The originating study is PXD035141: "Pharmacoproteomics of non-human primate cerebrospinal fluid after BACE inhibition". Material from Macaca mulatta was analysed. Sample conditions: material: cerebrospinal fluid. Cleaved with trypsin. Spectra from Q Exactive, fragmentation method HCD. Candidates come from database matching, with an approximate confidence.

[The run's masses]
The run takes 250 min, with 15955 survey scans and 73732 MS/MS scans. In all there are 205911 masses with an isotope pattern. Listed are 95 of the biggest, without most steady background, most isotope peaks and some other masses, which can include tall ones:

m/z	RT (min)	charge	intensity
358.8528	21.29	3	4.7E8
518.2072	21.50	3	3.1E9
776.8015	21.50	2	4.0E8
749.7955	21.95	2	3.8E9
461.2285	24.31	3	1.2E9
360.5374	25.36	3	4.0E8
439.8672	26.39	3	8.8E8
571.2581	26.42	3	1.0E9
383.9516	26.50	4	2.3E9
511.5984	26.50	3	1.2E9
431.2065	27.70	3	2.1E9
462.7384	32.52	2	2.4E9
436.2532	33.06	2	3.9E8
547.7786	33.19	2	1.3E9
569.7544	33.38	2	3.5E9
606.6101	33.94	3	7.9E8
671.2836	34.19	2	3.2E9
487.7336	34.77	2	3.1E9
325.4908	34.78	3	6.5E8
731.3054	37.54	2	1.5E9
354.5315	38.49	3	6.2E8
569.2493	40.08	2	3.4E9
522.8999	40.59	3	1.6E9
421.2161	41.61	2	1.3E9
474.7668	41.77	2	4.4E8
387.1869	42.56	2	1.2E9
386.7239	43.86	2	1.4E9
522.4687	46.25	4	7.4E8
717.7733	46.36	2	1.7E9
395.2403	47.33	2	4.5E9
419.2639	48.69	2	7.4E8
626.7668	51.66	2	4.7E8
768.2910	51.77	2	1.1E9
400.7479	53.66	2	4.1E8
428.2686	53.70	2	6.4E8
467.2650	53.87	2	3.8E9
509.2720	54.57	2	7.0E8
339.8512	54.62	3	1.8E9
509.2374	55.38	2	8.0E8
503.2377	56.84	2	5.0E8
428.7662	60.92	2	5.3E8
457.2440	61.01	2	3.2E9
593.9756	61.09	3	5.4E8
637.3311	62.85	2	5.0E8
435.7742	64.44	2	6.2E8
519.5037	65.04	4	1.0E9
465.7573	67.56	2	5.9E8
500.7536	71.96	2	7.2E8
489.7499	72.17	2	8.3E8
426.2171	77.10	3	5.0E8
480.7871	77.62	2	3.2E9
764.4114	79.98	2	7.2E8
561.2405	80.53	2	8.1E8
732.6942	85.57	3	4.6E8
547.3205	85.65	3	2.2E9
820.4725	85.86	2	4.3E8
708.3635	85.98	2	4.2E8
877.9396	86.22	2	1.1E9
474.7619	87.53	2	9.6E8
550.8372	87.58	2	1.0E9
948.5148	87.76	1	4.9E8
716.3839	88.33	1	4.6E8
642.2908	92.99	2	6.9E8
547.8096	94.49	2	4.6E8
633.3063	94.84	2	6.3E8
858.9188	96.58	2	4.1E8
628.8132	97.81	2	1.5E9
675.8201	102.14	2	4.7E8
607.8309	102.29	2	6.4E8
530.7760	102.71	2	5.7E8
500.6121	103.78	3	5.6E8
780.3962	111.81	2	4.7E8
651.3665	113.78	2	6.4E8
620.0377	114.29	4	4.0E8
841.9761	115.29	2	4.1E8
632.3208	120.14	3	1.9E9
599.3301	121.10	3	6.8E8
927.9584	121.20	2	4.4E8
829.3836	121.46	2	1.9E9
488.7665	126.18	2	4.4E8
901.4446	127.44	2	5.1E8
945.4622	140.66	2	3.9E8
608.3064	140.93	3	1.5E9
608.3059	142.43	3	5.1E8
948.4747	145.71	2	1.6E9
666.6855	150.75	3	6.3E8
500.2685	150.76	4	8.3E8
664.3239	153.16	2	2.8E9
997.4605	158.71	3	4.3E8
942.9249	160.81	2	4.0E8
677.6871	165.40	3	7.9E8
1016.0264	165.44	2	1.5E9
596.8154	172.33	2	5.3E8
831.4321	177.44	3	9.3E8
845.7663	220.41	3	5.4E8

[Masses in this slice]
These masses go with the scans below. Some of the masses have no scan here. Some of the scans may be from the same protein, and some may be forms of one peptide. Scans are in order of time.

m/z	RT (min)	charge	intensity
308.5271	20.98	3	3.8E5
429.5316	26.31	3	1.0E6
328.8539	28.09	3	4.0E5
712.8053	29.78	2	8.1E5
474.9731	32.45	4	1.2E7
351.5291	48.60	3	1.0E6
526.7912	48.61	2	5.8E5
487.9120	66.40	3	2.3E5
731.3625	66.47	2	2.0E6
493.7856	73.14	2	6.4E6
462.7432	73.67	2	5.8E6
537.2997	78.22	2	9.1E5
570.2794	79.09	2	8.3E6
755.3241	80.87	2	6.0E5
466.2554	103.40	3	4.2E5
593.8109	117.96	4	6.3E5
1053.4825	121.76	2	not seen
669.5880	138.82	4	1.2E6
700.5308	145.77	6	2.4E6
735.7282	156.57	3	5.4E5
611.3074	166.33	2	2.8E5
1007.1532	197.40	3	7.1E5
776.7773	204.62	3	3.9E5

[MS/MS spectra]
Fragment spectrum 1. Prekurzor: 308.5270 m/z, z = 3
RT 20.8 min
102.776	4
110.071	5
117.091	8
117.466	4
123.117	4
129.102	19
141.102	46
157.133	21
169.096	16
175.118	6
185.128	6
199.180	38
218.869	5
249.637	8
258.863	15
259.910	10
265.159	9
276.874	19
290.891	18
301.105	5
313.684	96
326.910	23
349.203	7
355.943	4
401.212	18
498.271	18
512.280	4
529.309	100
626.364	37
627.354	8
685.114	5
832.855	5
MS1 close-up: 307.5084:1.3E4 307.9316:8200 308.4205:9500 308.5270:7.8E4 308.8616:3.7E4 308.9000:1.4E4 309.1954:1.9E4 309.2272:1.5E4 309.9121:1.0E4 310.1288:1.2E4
Proposed peptide: ALLPAVSPR, probability 0.55; anything else, probability 0.45
Protein: Large ribosomal subunit protein bL21m (MRPL21, F6QZ32), if the peptide is right
Annotation:
y5 529.309
y6²⁺ 313.684
int. PA-CO 141.102
y6 626.364
a2 157.133
int. PA 169.096
y5²⁺ 265.159
y1 175.118
b2 185.128
y5-NH3 512.280

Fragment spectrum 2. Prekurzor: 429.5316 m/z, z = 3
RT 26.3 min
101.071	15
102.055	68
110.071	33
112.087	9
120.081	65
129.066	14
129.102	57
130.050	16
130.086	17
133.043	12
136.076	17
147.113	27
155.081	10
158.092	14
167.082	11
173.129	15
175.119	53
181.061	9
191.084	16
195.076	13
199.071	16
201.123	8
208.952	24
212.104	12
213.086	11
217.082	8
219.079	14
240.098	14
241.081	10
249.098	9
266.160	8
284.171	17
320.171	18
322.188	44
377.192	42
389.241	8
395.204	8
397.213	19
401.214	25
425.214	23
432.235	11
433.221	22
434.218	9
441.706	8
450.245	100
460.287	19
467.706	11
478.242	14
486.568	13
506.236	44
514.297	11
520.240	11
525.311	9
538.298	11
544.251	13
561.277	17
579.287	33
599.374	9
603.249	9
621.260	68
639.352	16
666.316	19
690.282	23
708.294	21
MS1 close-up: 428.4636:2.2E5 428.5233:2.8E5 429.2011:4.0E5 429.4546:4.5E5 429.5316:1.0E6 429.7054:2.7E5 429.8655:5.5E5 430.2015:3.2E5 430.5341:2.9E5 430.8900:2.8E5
Proposed peptide: RYGEDSEQFR, probability 0.99
Protein: Renin receptor (ATP6AP2, F7BK83)
Annotation:
y3 450.245
E immonium 102.055
b5 621.260
F immonium 120.081
y1 175.119
y2 322.188
b4 506.236
b3 377.192
y4 579.287
b6-H2O 690.282
y3-NH3 433.221
b6 708.294
y5 666.316
b2 320.171
Y immonium 136.076
y4-H2O 561.277
int. SE-H2O 199.071
Q immonium 101.071
y1-NH3 158.092
a4 478.242
y3-H2O 432.235
b5-H2O 603.249
R-NH3 immonium 112.087
int. SE 217.082

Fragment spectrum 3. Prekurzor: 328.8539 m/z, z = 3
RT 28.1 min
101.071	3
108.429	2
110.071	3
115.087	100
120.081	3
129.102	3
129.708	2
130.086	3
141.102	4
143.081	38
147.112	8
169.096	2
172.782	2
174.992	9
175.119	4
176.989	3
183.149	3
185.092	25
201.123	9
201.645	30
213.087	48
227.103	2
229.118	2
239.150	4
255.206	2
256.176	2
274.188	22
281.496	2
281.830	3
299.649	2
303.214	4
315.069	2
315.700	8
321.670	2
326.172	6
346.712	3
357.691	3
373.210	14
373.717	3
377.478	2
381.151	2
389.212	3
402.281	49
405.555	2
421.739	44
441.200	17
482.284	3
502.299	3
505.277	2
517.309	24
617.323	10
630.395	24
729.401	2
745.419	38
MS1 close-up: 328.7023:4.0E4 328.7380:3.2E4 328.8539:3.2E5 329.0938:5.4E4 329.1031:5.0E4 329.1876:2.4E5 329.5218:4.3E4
Proposed peptide: AAPDLDVRK, probability 0.99
Protein: Oxytocin-neurophysin 1 (OXT, F7AXI7)
Annotation:
a2 115.087
y3 402.281
int. PD 213.087
y7²⁺ 421.739
b2 143.081
y6 745.419
y3²⁺ 201.645
int. PD-CO 185.092
y4 517.309
y5 630.395
int. PDLD 441.200
y6²⁺ 373.210
int. DL-CO 201.123
y5²⁺ 315.700
y1 147.112
int. PDL 326.172
int. AP-CO 141.102
y2 303.214
y1-H2O 129.102
y1-NH3 130.086
int. VR 256.176
int. DL 229.118
y7³⁺ 281.496
int. AP 169.096

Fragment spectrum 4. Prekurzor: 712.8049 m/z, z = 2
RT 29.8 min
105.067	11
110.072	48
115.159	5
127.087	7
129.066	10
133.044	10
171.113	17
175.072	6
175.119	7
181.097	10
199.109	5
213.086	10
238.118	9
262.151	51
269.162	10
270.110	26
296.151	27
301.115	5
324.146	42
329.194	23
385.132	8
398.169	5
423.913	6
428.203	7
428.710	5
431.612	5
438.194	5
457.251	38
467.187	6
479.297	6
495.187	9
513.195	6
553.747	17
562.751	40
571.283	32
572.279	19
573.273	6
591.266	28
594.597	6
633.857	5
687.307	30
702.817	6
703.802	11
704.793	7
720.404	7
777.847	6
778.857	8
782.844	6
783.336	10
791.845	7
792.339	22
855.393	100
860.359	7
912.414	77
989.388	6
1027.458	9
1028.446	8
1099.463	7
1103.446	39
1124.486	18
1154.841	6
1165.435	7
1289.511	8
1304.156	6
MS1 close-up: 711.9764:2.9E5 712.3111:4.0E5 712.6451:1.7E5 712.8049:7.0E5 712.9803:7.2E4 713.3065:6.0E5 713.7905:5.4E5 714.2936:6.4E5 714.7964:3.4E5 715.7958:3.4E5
Proposed peptide: AGDGPDGPADDGAGPR, probability 0.99
Protein: Pro-opiomelanocortin (EGK_05121, G7N9J9)
Annotation:
y9 855.393
y10 912.414
y12²⁺ 562.751
y5 457.251
y7 687.307
y13²⁺ 591.266
int. DGP 270.110
y3 329.194
y6 572.279
y12 1124.486
y12-H2O²⁺ 553.747
p-H2O²⁺ 703.802
b2 129.066
int. PD 213.086
b6-H2O 495.187
y11 1027.458
y1 175.119
y9²⁺ 428.203
b6 513.195
b4 301.115
b5 398.169

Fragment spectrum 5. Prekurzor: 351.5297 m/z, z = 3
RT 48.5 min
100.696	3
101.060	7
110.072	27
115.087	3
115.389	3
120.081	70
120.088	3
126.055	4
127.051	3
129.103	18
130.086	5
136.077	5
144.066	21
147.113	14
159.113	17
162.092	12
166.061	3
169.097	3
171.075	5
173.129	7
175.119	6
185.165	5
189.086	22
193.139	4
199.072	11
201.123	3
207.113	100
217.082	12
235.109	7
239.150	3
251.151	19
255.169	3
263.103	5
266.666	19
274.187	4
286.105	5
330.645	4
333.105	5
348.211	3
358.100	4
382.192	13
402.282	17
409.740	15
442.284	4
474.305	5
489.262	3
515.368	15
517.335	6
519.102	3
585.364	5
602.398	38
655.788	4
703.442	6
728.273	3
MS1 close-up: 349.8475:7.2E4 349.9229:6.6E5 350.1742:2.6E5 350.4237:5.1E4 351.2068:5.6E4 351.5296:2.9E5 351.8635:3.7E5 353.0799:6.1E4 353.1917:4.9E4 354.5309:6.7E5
Proposed peptide: SFDTSLVRK, probability 0.99
Protein: Renin receptor (ATP6AP2, F7BK83)
Annotation:
a2 207.113
F immonium 120.081
y5 602.398
int. TS 189.086
y1-H2O 129.103
y3 402.282
y7²⁺ 409.740
y4 515.368
y1 147.113
int. DT 217.082
int. DT-H2O 199.072
int. SL-CO 173.129
b2 235.109
y6 703.442
int. TS-H2O 171.075
y1-NH3 130.086
y5-NH3 585.364
int. FD 263.103
int. SL 201.123

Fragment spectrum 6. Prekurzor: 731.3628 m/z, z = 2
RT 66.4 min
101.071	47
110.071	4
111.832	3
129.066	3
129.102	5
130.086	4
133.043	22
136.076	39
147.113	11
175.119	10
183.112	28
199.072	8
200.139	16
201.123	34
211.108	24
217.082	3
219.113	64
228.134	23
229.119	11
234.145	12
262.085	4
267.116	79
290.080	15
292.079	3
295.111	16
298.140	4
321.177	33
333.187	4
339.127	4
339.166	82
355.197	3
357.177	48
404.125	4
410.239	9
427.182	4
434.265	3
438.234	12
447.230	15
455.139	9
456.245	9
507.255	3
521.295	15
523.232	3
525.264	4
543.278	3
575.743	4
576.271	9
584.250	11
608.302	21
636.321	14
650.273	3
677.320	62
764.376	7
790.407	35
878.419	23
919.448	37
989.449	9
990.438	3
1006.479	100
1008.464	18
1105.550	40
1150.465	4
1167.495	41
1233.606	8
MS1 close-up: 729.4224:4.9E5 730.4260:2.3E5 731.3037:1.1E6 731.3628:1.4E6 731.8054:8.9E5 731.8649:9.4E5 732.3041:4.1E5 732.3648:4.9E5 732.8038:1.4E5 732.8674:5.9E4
Proposed peptide: EVQVSEITENSAR, probability 0.99
Protein: Collagen alpha-3(VI) chain (COL6A3, F7AG99)
Annotation:
y9 1006.479
y6²⁺ 339.166
y6 677.320
b3 357.177
Q immonium 101.071
y10 1105.550
y8 919.448
y7 790.407
a2 201.123
b2-H2O 211.108
int. VQ 228.134
y11-H2O²⁺ 608.302
int. VQ-CO 200.139
y4 447.230
b4-H2O 438.234
b2 229.119
y1 175.119
y5 576.271
b4 456.245
y9-NH3 989.449
y11 1233.606
int. SE-H2O 199.072
y3 333.187
b5-H2O 525.264
b5 543.278
int. SE 217.082
Probable second peptide in the scan: YMC(cam)ENQDSISSK [z=2] - y1 147.113, y2 234.145, b2 295.111, y3 321.177, b3 455.139, y5 521.295, y6 636.321, y7 764.376, y8 878.419, y10 1167.495

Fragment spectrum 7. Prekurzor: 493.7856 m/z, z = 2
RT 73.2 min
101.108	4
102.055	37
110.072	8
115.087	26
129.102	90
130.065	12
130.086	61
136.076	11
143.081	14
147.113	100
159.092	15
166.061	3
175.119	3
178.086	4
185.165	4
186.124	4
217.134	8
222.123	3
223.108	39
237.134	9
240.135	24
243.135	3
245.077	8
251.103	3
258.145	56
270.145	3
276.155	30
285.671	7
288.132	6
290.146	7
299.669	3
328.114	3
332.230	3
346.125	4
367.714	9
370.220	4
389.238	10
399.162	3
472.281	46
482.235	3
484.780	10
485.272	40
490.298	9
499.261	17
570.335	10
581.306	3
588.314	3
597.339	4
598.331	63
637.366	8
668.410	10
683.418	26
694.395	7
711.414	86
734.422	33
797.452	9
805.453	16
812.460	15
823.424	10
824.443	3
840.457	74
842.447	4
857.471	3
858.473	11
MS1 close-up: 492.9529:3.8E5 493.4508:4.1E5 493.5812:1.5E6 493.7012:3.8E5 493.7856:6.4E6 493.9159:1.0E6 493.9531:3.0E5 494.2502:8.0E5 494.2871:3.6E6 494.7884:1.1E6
Proposed peptide: none found

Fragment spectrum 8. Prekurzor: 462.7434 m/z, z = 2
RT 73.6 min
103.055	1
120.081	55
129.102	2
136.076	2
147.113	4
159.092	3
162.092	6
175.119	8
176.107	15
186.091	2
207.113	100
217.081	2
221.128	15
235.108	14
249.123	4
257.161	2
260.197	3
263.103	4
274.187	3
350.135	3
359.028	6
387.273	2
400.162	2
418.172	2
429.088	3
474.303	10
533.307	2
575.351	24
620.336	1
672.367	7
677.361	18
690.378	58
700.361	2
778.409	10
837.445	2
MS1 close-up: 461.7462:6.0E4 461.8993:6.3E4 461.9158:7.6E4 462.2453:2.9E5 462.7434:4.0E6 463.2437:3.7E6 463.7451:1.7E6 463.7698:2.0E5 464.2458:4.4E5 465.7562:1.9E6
Compared with scan 5, the neutral mass is about 128.10 Da lighter. The peaks in common include that scan's b2. Moved by the same mass: that scan's y3 to 274.187 (y2 here), y4 to 387.273 (y3 here), y5 to 474.303 (y4 here), y6 to 575.351 (y5 here).
Proposed peptide: SFDTSLVR, probability 0.99
Protein: Renin receptor (ATP6AP2, F7BK83)
Annotation:
a2 207.113
y6 690.378
F immonium 120.081
y5 575.351
b2 235.108
y4 474.303
y1 175.119
y6-H2O 672.367
int. FD 263.103
b3 350.135
y2 274.187
y3 387.273
y2-NH3 257.161
y7 837.445
int. DT 217.081
Probable second peptide in the scan: FTGSSWIK [z=2] - y1 147.113, b2 249.123, y2 260.197, y4 533.307, y5 620.336, y6 677.361, y7 778.409

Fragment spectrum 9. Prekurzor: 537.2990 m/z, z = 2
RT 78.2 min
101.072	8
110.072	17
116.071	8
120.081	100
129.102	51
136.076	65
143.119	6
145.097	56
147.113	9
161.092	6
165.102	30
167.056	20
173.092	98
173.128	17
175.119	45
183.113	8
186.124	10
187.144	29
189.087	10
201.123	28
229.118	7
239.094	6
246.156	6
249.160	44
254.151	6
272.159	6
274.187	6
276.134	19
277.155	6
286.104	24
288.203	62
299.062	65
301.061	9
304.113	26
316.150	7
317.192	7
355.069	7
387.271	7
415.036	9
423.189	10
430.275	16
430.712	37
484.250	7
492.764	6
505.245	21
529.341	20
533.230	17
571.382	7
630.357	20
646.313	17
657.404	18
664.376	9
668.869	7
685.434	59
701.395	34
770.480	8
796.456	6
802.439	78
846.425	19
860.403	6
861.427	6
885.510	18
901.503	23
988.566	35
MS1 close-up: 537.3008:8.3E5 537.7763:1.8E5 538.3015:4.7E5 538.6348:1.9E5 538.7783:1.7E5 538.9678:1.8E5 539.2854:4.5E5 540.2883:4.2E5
Proposed peptide: STDLQVLAAR, probability 0.90
Protein: spleen exonuclease (PLD4, F7CNC1)
Annotation:
y1 175.119
b3 304.113
b3-H2O 286.104
y5 529.341
y6 657.404
y8 885.510
y4 430.275
b2 189.087
Q immonium 101.072
y7 770.480
y3 317.192
y2 246.156
a2 161.092
Probable second peptide in the scan: TAVTANLDIR [z=2] - b2 173.092, b3 272.159, y2 288.203, y5 630.357, y6 701.395, y7 802.439, y8 901.503

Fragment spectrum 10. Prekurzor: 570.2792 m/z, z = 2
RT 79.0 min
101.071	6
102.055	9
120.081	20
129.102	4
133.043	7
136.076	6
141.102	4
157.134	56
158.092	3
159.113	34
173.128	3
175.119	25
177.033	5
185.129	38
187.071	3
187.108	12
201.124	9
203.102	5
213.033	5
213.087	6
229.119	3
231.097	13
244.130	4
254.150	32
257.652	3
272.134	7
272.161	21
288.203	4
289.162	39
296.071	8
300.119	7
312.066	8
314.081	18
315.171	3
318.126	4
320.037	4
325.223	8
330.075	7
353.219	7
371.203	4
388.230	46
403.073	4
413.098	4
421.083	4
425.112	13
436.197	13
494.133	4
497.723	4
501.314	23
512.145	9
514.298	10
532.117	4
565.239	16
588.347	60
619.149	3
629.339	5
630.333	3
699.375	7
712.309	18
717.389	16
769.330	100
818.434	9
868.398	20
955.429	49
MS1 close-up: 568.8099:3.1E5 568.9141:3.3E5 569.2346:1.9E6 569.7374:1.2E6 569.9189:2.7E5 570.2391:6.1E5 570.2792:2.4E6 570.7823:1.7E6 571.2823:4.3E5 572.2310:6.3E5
Proposed peptide: ALSVGFETC(cam)R, probability 0.99
Protein: CD44 antigen (CD44, F6ZDZ8)
Annotation:
y6 769.330
a2 157.134
y8 955.429
b2 185.129
int. SV-CO 159.113
b3-H2O 254.150
y1 175.119
b3 272.161
F immonium 120.081
y7 868.398
y5 712.309
y4 565.239
int. ET 231.097
y3 436.197
int. SV 187.108
E immonium 102.055
int. LS 201.124
b4-H2O 353.219
C(cam) immonium 133.043
int. ET-H2O 213.087
int. ET-CO 203.102
int. SVG 244.130
y2-NH3 318.126
int. LS-CO 173.128
y1-NH3 158.092

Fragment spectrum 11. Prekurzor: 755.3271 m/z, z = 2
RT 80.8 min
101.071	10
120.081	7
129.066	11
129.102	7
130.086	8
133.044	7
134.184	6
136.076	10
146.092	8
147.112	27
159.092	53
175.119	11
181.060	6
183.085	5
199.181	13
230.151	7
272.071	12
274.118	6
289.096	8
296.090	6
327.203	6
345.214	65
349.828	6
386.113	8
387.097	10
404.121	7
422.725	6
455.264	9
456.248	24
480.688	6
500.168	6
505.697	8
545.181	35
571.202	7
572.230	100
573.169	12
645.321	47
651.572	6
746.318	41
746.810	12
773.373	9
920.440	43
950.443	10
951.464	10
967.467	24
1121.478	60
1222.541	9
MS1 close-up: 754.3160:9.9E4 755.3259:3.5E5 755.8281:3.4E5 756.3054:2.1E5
Proposed peptide: QC(cam)DWFQGDQPTK, probability 0.99
Protein: Collagen alpha-3(VI) chain (COL6A3, F7AG99)
Annotation:
y3 345.214
W immonium 159.092
y6 645.321
y8 920.440
p-H2O²⁺ 746.318
y1 147.112
y4-NH3 456.248
b4-NH3 573.169
p-NH3²⁺ 746.810
b2-NH3 272.071
b3-NH3 387.097
a1 101.071
y4-H2O 455.264
y7 773.373
b2 289.096
y1-NH3 130.086
b3-H2O 386.113
b3 404.121
y1-H2O 129.102
C(cam) immonium 133.044
F immonium 120.081
y2-H2O 230.151
y3-H2O 327.203

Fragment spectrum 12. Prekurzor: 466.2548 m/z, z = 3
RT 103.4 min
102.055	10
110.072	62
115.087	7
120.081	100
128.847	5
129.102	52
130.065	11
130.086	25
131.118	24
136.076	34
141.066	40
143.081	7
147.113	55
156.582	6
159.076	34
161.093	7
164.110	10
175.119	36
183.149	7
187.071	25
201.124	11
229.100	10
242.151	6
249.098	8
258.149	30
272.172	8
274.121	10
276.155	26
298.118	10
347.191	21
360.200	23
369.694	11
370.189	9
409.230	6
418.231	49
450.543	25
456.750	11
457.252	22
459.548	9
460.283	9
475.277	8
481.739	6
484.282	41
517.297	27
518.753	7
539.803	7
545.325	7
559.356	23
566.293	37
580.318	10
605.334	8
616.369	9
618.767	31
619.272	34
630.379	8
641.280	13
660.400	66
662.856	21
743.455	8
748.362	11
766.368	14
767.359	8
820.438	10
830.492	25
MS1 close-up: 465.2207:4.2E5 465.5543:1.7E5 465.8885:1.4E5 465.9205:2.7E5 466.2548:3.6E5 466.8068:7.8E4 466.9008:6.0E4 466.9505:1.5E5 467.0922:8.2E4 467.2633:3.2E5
Proposed peptide: ADLEHSLLVAAEK picked at isotope +1, probability 0.99
Protein: Pro-opiomelanocortin (EGK_05121, G7N9J9)
Annotation:
H immonium 110.072
y1 147.113
y1-H2O 129.102
y4 418.231
y9²⁺ 484.282
a2 159.076
y2-H2O 258.149
y5 517.297
y2 276.155
y1-NH3 130.086
b2 187.071
y8 830.492
y12²⁺ 662.856
y3 347.191
b7 766.368
b7-H2O 748.362
E immonium 102.055
y11²⁺ 605.334
y6 630.379
y7 743.455
y9-H2O²⁺ 475.277
y10-H2O²⁺ 539.803
int. VAA 242.151

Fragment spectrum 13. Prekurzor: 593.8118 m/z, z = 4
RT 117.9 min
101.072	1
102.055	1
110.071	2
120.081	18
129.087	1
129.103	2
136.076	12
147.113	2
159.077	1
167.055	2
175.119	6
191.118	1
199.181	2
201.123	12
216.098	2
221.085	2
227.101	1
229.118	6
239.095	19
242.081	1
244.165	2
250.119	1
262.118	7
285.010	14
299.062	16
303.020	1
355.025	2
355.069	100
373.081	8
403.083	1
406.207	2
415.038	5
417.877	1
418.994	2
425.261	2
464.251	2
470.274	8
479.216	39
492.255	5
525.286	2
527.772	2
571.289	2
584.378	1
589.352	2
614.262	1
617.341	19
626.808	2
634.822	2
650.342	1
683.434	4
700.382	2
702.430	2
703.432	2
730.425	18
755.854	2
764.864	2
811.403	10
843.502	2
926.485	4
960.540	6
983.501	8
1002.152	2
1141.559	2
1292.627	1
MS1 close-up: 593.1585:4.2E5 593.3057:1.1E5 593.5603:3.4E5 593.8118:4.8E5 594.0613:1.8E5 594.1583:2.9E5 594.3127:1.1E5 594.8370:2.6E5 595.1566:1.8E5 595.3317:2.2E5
Proposed peptide: RDVVFLIDGSQSAGPEFQHIR picked at isotope +1, probability 0.99
Protein: Collagen alpha-3(VI) chain (COL6A3, F7AG99)
Annotation:
b5 617.341
b6 730.425
F immonium 120.081
y8 983.501
b4 470.274
y1 175.119
y8²⁺ 492.255
y7 926.485
y11-NH3²⁺ 626.808
a6+i 703.432
y3 425.261
a6 702.430
H immonium 110.071
b7 843.502
y6-H2O²⁺ 406.207
y5 700.382
y9²⁺ 527.772
y14-H2O²⁺ 755.854
y10 1141.559
y10²⁺ 571.289
y14²⁺ 764.864
int. SAG 216.098
Q immonium 101.072
b12-H2O²⁺ 650.342
E immonium 102.055

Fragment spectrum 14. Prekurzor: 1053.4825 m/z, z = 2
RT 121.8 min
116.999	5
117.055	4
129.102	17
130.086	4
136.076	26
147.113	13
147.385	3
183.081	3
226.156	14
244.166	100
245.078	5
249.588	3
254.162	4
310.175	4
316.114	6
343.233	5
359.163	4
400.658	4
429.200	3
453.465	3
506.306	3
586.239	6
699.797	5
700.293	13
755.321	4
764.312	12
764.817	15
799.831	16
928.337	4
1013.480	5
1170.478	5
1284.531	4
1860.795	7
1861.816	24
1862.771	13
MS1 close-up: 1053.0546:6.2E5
Proposed peptide: DEGPYRM(ox)EHFRWGSPPK picked at isotope +1, probability 0.40; anything else, probability 0.60
Protein: Pro-opiomelanocortin (EGK_05121, G7N9J9), if the peptide is right
Annotation:
y2 244.166
Y immonium 136.076
b15 1861.816
y1-H2O 129.102
y2-H2O 226.156
y1 147.113
b6-H2O 700.293
b2 245.078
y1-NH3 130.086

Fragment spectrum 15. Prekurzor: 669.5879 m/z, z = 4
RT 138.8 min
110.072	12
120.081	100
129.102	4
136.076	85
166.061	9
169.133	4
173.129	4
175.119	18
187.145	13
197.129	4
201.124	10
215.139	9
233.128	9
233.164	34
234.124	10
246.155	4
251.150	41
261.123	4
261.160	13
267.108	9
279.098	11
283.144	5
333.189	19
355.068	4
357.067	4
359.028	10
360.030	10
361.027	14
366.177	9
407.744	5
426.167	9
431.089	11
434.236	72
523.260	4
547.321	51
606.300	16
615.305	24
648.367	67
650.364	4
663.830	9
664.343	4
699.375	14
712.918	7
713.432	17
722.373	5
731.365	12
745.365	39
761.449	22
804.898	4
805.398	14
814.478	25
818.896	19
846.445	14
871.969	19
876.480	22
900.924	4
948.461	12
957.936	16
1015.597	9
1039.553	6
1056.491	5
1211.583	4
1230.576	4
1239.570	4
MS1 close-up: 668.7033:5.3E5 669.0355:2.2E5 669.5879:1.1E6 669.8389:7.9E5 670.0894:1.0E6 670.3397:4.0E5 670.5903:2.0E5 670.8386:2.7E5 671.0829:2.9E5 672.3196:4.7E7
Proposed peptide: LHWERPEPPSPYFYDLTITSAR, probability 0.99
Protein: Collagen alpha-3(VI) chain (COL6A3, F7AG99)
Annotation:
F immonium 120.081
Y immonium 136.076
y4 434.236
y6 648.367
y5 547.321
b2 251.150
b12²⁺ 745.365
b10²⁺ 615.305
y8 876.480
y7 761.449
b13²⁺ 818.896
y3 333.189
y1 175.119
b10-H2O²⁺ 606.300
b15²⁺ 957.936
int. LT-CO 187.145
b7 948.461
H immonium 110.072
int. YD 279.098
int. FYD 426.167
int. LT 215.139
b11²⁺ 663.830
int. PY-CO 233.128
y9 1039.553
b5 722.373
b17-NH3²⁺ 1056.491
int. PY 261.123
y2 246.155
b8²⁺ 523.260
int. LT-H2O 197.129
b10-H2O 1211.583

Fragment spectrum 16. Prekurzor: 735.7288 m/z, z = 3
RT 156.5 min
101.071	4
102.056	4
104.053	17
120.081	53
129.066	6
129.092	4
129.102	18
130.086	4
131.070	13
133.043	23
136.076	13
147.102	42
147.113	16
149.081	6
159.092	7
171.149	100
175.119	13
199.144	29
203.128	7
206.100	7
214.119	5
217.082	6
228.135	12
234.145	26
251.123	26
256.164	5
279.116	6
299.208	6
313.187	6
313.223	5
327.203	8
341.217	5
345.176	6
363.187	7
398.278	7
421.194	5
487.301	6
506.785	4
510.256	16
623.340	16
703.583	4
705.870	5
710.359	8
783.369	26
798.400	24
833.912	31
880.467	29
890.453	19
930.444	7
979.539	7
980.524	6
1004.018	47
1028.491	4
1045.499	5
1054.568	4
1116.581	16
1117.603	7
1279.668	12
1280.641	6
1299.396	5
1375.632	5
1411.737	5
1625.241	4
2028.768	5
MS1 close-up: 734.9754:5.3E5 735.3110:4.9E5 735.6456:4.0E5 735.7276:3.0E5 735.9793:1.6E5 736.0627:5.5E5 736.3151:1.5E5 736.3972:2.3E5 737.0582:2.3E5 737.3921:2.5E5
Proposed peptide: VVGGLLAGQMYHVAVVC(cam)YLR, probability 0.99
Protein: Collagen alpha-3(VI) chain (COL6A3, F7AG99)
Annotation:
a2 171.149
y18²⁺ 1004.018
y14²⁺ 833.912
b2 199.144
y7 880.467
y13²⁺ 798.400
C(cam) immonium 133.043
y15²⁺ 890.453
M immonium 104.053
y9 1116.581
Y immonium 136.076
y1 175.119
int. GGL 228.135
y10 1279.668
int. VGGL 327.203
y5 710.359
y8 979.539
int. AG 129.066
b4 313.187
int. GGLL 341.217
b3 256.164
int. VGG 214.119
Q immonium 101.071

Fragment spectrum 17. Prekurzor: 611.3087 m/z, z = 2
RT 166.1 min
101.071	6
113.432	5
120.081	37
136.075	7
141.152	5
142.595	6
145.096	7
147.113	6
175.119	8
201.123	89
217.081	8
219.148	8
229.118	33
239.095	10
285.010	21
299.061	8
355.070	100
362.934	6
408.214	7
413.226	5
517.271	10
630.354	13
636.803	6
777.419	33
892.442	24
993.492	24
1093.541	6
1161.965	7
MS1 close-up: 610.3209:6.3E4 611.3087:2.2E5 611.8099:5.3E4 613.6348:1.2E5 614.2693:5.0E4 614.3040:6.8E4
Proposed peptide: DLTDFLENVR, probability 0.99
Protein: Collagen alpha-3(VI) chain (COL6A3, F7AG99)
Annotation:
a2 201.123
F immonium 120.081
b2 229.118
y6 777.419
y8 993.492
y7 892.442
y5 630.354
y4 517.271
y1 175.119
int. TD 217.081

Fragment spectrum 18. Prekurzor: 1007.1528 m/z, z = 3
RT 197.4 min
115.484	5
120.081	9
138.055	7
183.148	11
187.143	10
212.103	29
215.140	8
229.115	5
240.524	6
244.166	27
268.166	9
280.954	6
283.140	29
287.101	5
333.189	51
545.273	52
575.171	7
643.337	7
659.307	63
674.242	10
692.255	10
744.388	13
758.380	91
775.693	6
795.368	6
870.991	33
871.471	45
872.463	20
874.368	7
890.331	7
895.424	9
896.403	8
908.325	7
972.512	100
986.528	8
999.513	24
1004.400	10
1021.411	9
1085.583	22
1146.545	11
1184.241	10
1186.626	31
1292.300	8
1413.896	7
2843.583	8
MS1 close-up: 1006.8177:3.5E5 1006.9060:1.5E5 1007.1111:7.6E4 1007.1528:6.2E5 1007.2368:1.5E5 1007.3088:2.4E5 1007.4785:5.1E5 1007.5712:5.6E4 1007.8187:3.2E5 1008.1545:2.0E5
Proposed peptide: EDC(cam)TSVTDLPNAFDGPITITIVNPDGTR picked at isotope +1, probability 0.90
Protein: CD44 antigen (CD44, F6ZDZ8)
Annotation:
y9 972.512
y7 758.380
y6 659.307
y5 545.273
y3 333.189
y8 871.471
y11 1186.626
int. PNA 283.140
int. PN 212.103
y19²⁺ 999.513
y10 1085.583
b6 692.255
b6-H2O 674.242
int. IT-CO 187.143
b9 1021.411
F immonium 120.081
int. GPI 268.166
int. IT 215.140
b8-H2O 890.331
b8 908.325
b5-H2O 575.171

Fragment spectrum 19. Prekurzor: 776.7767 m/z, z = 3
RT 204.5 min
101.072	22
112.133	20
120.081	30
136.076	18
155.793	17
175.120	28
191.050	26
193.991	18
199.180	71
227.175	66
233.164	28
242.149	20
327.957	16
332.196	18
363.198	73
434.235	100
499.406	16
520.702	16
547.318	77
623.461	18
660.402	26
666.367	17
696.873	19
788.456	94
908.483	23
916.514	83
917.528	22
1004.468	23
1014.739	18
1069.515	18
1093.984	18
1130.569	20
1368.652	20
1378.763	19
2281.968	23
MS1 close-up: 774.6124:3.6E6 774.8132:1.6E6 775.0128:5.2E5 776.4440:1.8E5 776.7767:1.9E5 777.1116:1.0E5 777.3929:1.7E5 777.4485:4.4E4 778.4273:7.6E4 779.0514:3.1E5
Proposed peptide: LLTPITTLTSEQIQQLLASTR picked at isotope +1, probability 0.90
Protein: Collagen alpha-3(VI) chain (COL6A3, F7AG99)
Annotation:
y4 434.235
y7 788.456
y8 916.514
y5 547.318
y3 363.198
a2 199.180
b2 227.175
y1 175.120
y6 660.402
Q immonium 101.072
int. QI 242.149

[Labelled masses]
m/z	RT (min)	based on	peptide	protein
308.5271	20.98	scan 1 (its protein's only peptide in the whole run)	ALLPAVSPR (uncertain)	MRPL21, if the peptide is right (rests on one peptide)
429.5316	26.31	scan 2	RYGEDSEQFR	ATP6AP2
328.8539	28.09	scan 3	AAPDLDVRK	OXT
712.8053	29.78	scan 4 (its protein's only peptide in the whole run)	AGDGPDGPADDGAGPR	Pro-opiomelanocortin (G7N9J9) (rests on one peptide)
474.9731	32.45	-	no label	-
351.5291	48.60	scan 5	SFDTSLVRK	ATP6AP2
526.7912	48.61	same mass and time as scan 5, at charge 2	SFDTSLVRK	ATP6AP2
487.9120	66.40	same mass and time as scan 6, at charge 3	EVQVSEITENSAR	COL6A3
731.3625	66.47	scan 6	EVQVSEITENSAR	COL6A3
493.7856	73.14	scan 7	no label	-
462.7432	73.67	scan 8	SFDTSLVR	ATP6AP2
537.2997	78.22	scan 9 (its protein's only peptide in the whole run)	STDLQVLAAR	PLD4 (rests on one peptide)
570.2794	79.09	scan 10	ALSVGFETC(cam)R	CD44
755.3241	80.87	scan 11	QC(cam)DWFQGDQPTK	COL6A3
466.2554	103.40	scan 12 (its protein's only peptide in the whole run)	ADLEHSLLVAAEK picked at isotope +1	Pro-opiomelanocortin (G7N9J9) (rests on one peptide)
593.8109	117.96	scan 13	RDVVFLIDGSQSAGPEFQHIR picked at isotope +1	COL6A3
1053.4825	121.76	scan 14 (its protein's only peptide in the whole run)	DEGPYRM(ox)EHFRWGSPPK picked at isotope +1 (only a guess)	Pro-opiomelanocortin (G7N9J9), if the peptide is right (rests on one peptide)
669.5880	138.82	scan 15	LHWERPEPPSPYFYDLTITSAR	COL6A3
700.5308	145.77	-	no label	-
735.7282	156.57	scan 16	VVGGLLAGQMYHVAVVC(cam)YLR	COL6A3
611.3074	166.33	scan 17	DLTDFLENVR	COL6A3
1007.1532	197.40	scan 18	EDC(cam)TSVTDLPNAFDGPITITIVNPDGTR picked at isotope +1	CD44
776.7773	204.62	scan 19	LLTPITTLTSEQIQQLLASTR picked at isotope +1	COL6A3

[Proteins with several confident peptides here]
- Scans 2, 5 and 8: 3 peptides of Renin receptor (ATP6AP2, F7BK83). These scans cover residues 225-234 and 268-276 of its 350 residues.
- Scans 4 and 12: 2 peptides of Pro-opiomelanocortin (EGK_05121, G7N9J9). These scans cover residues 185-213 of its 265 residues. Scan 14 may belong here too.
- Scans 6, 11, 13, 15, 16, 17 and 19: 7 peptides of Collagen alpha-3(VI) chain (COL6A3, F7AG99). These scans cover residues 1232-1252, 1404-1424, 2573-2582, 2835-2846, 2992-3026 and 3042-3061 of its 3175 residues.
- Scans 10 and 18: 2 peptides of CD44 antigen (CD44, F6ZDZ8). These scans cover residues 69-78 and 127-154 of its 742 residues.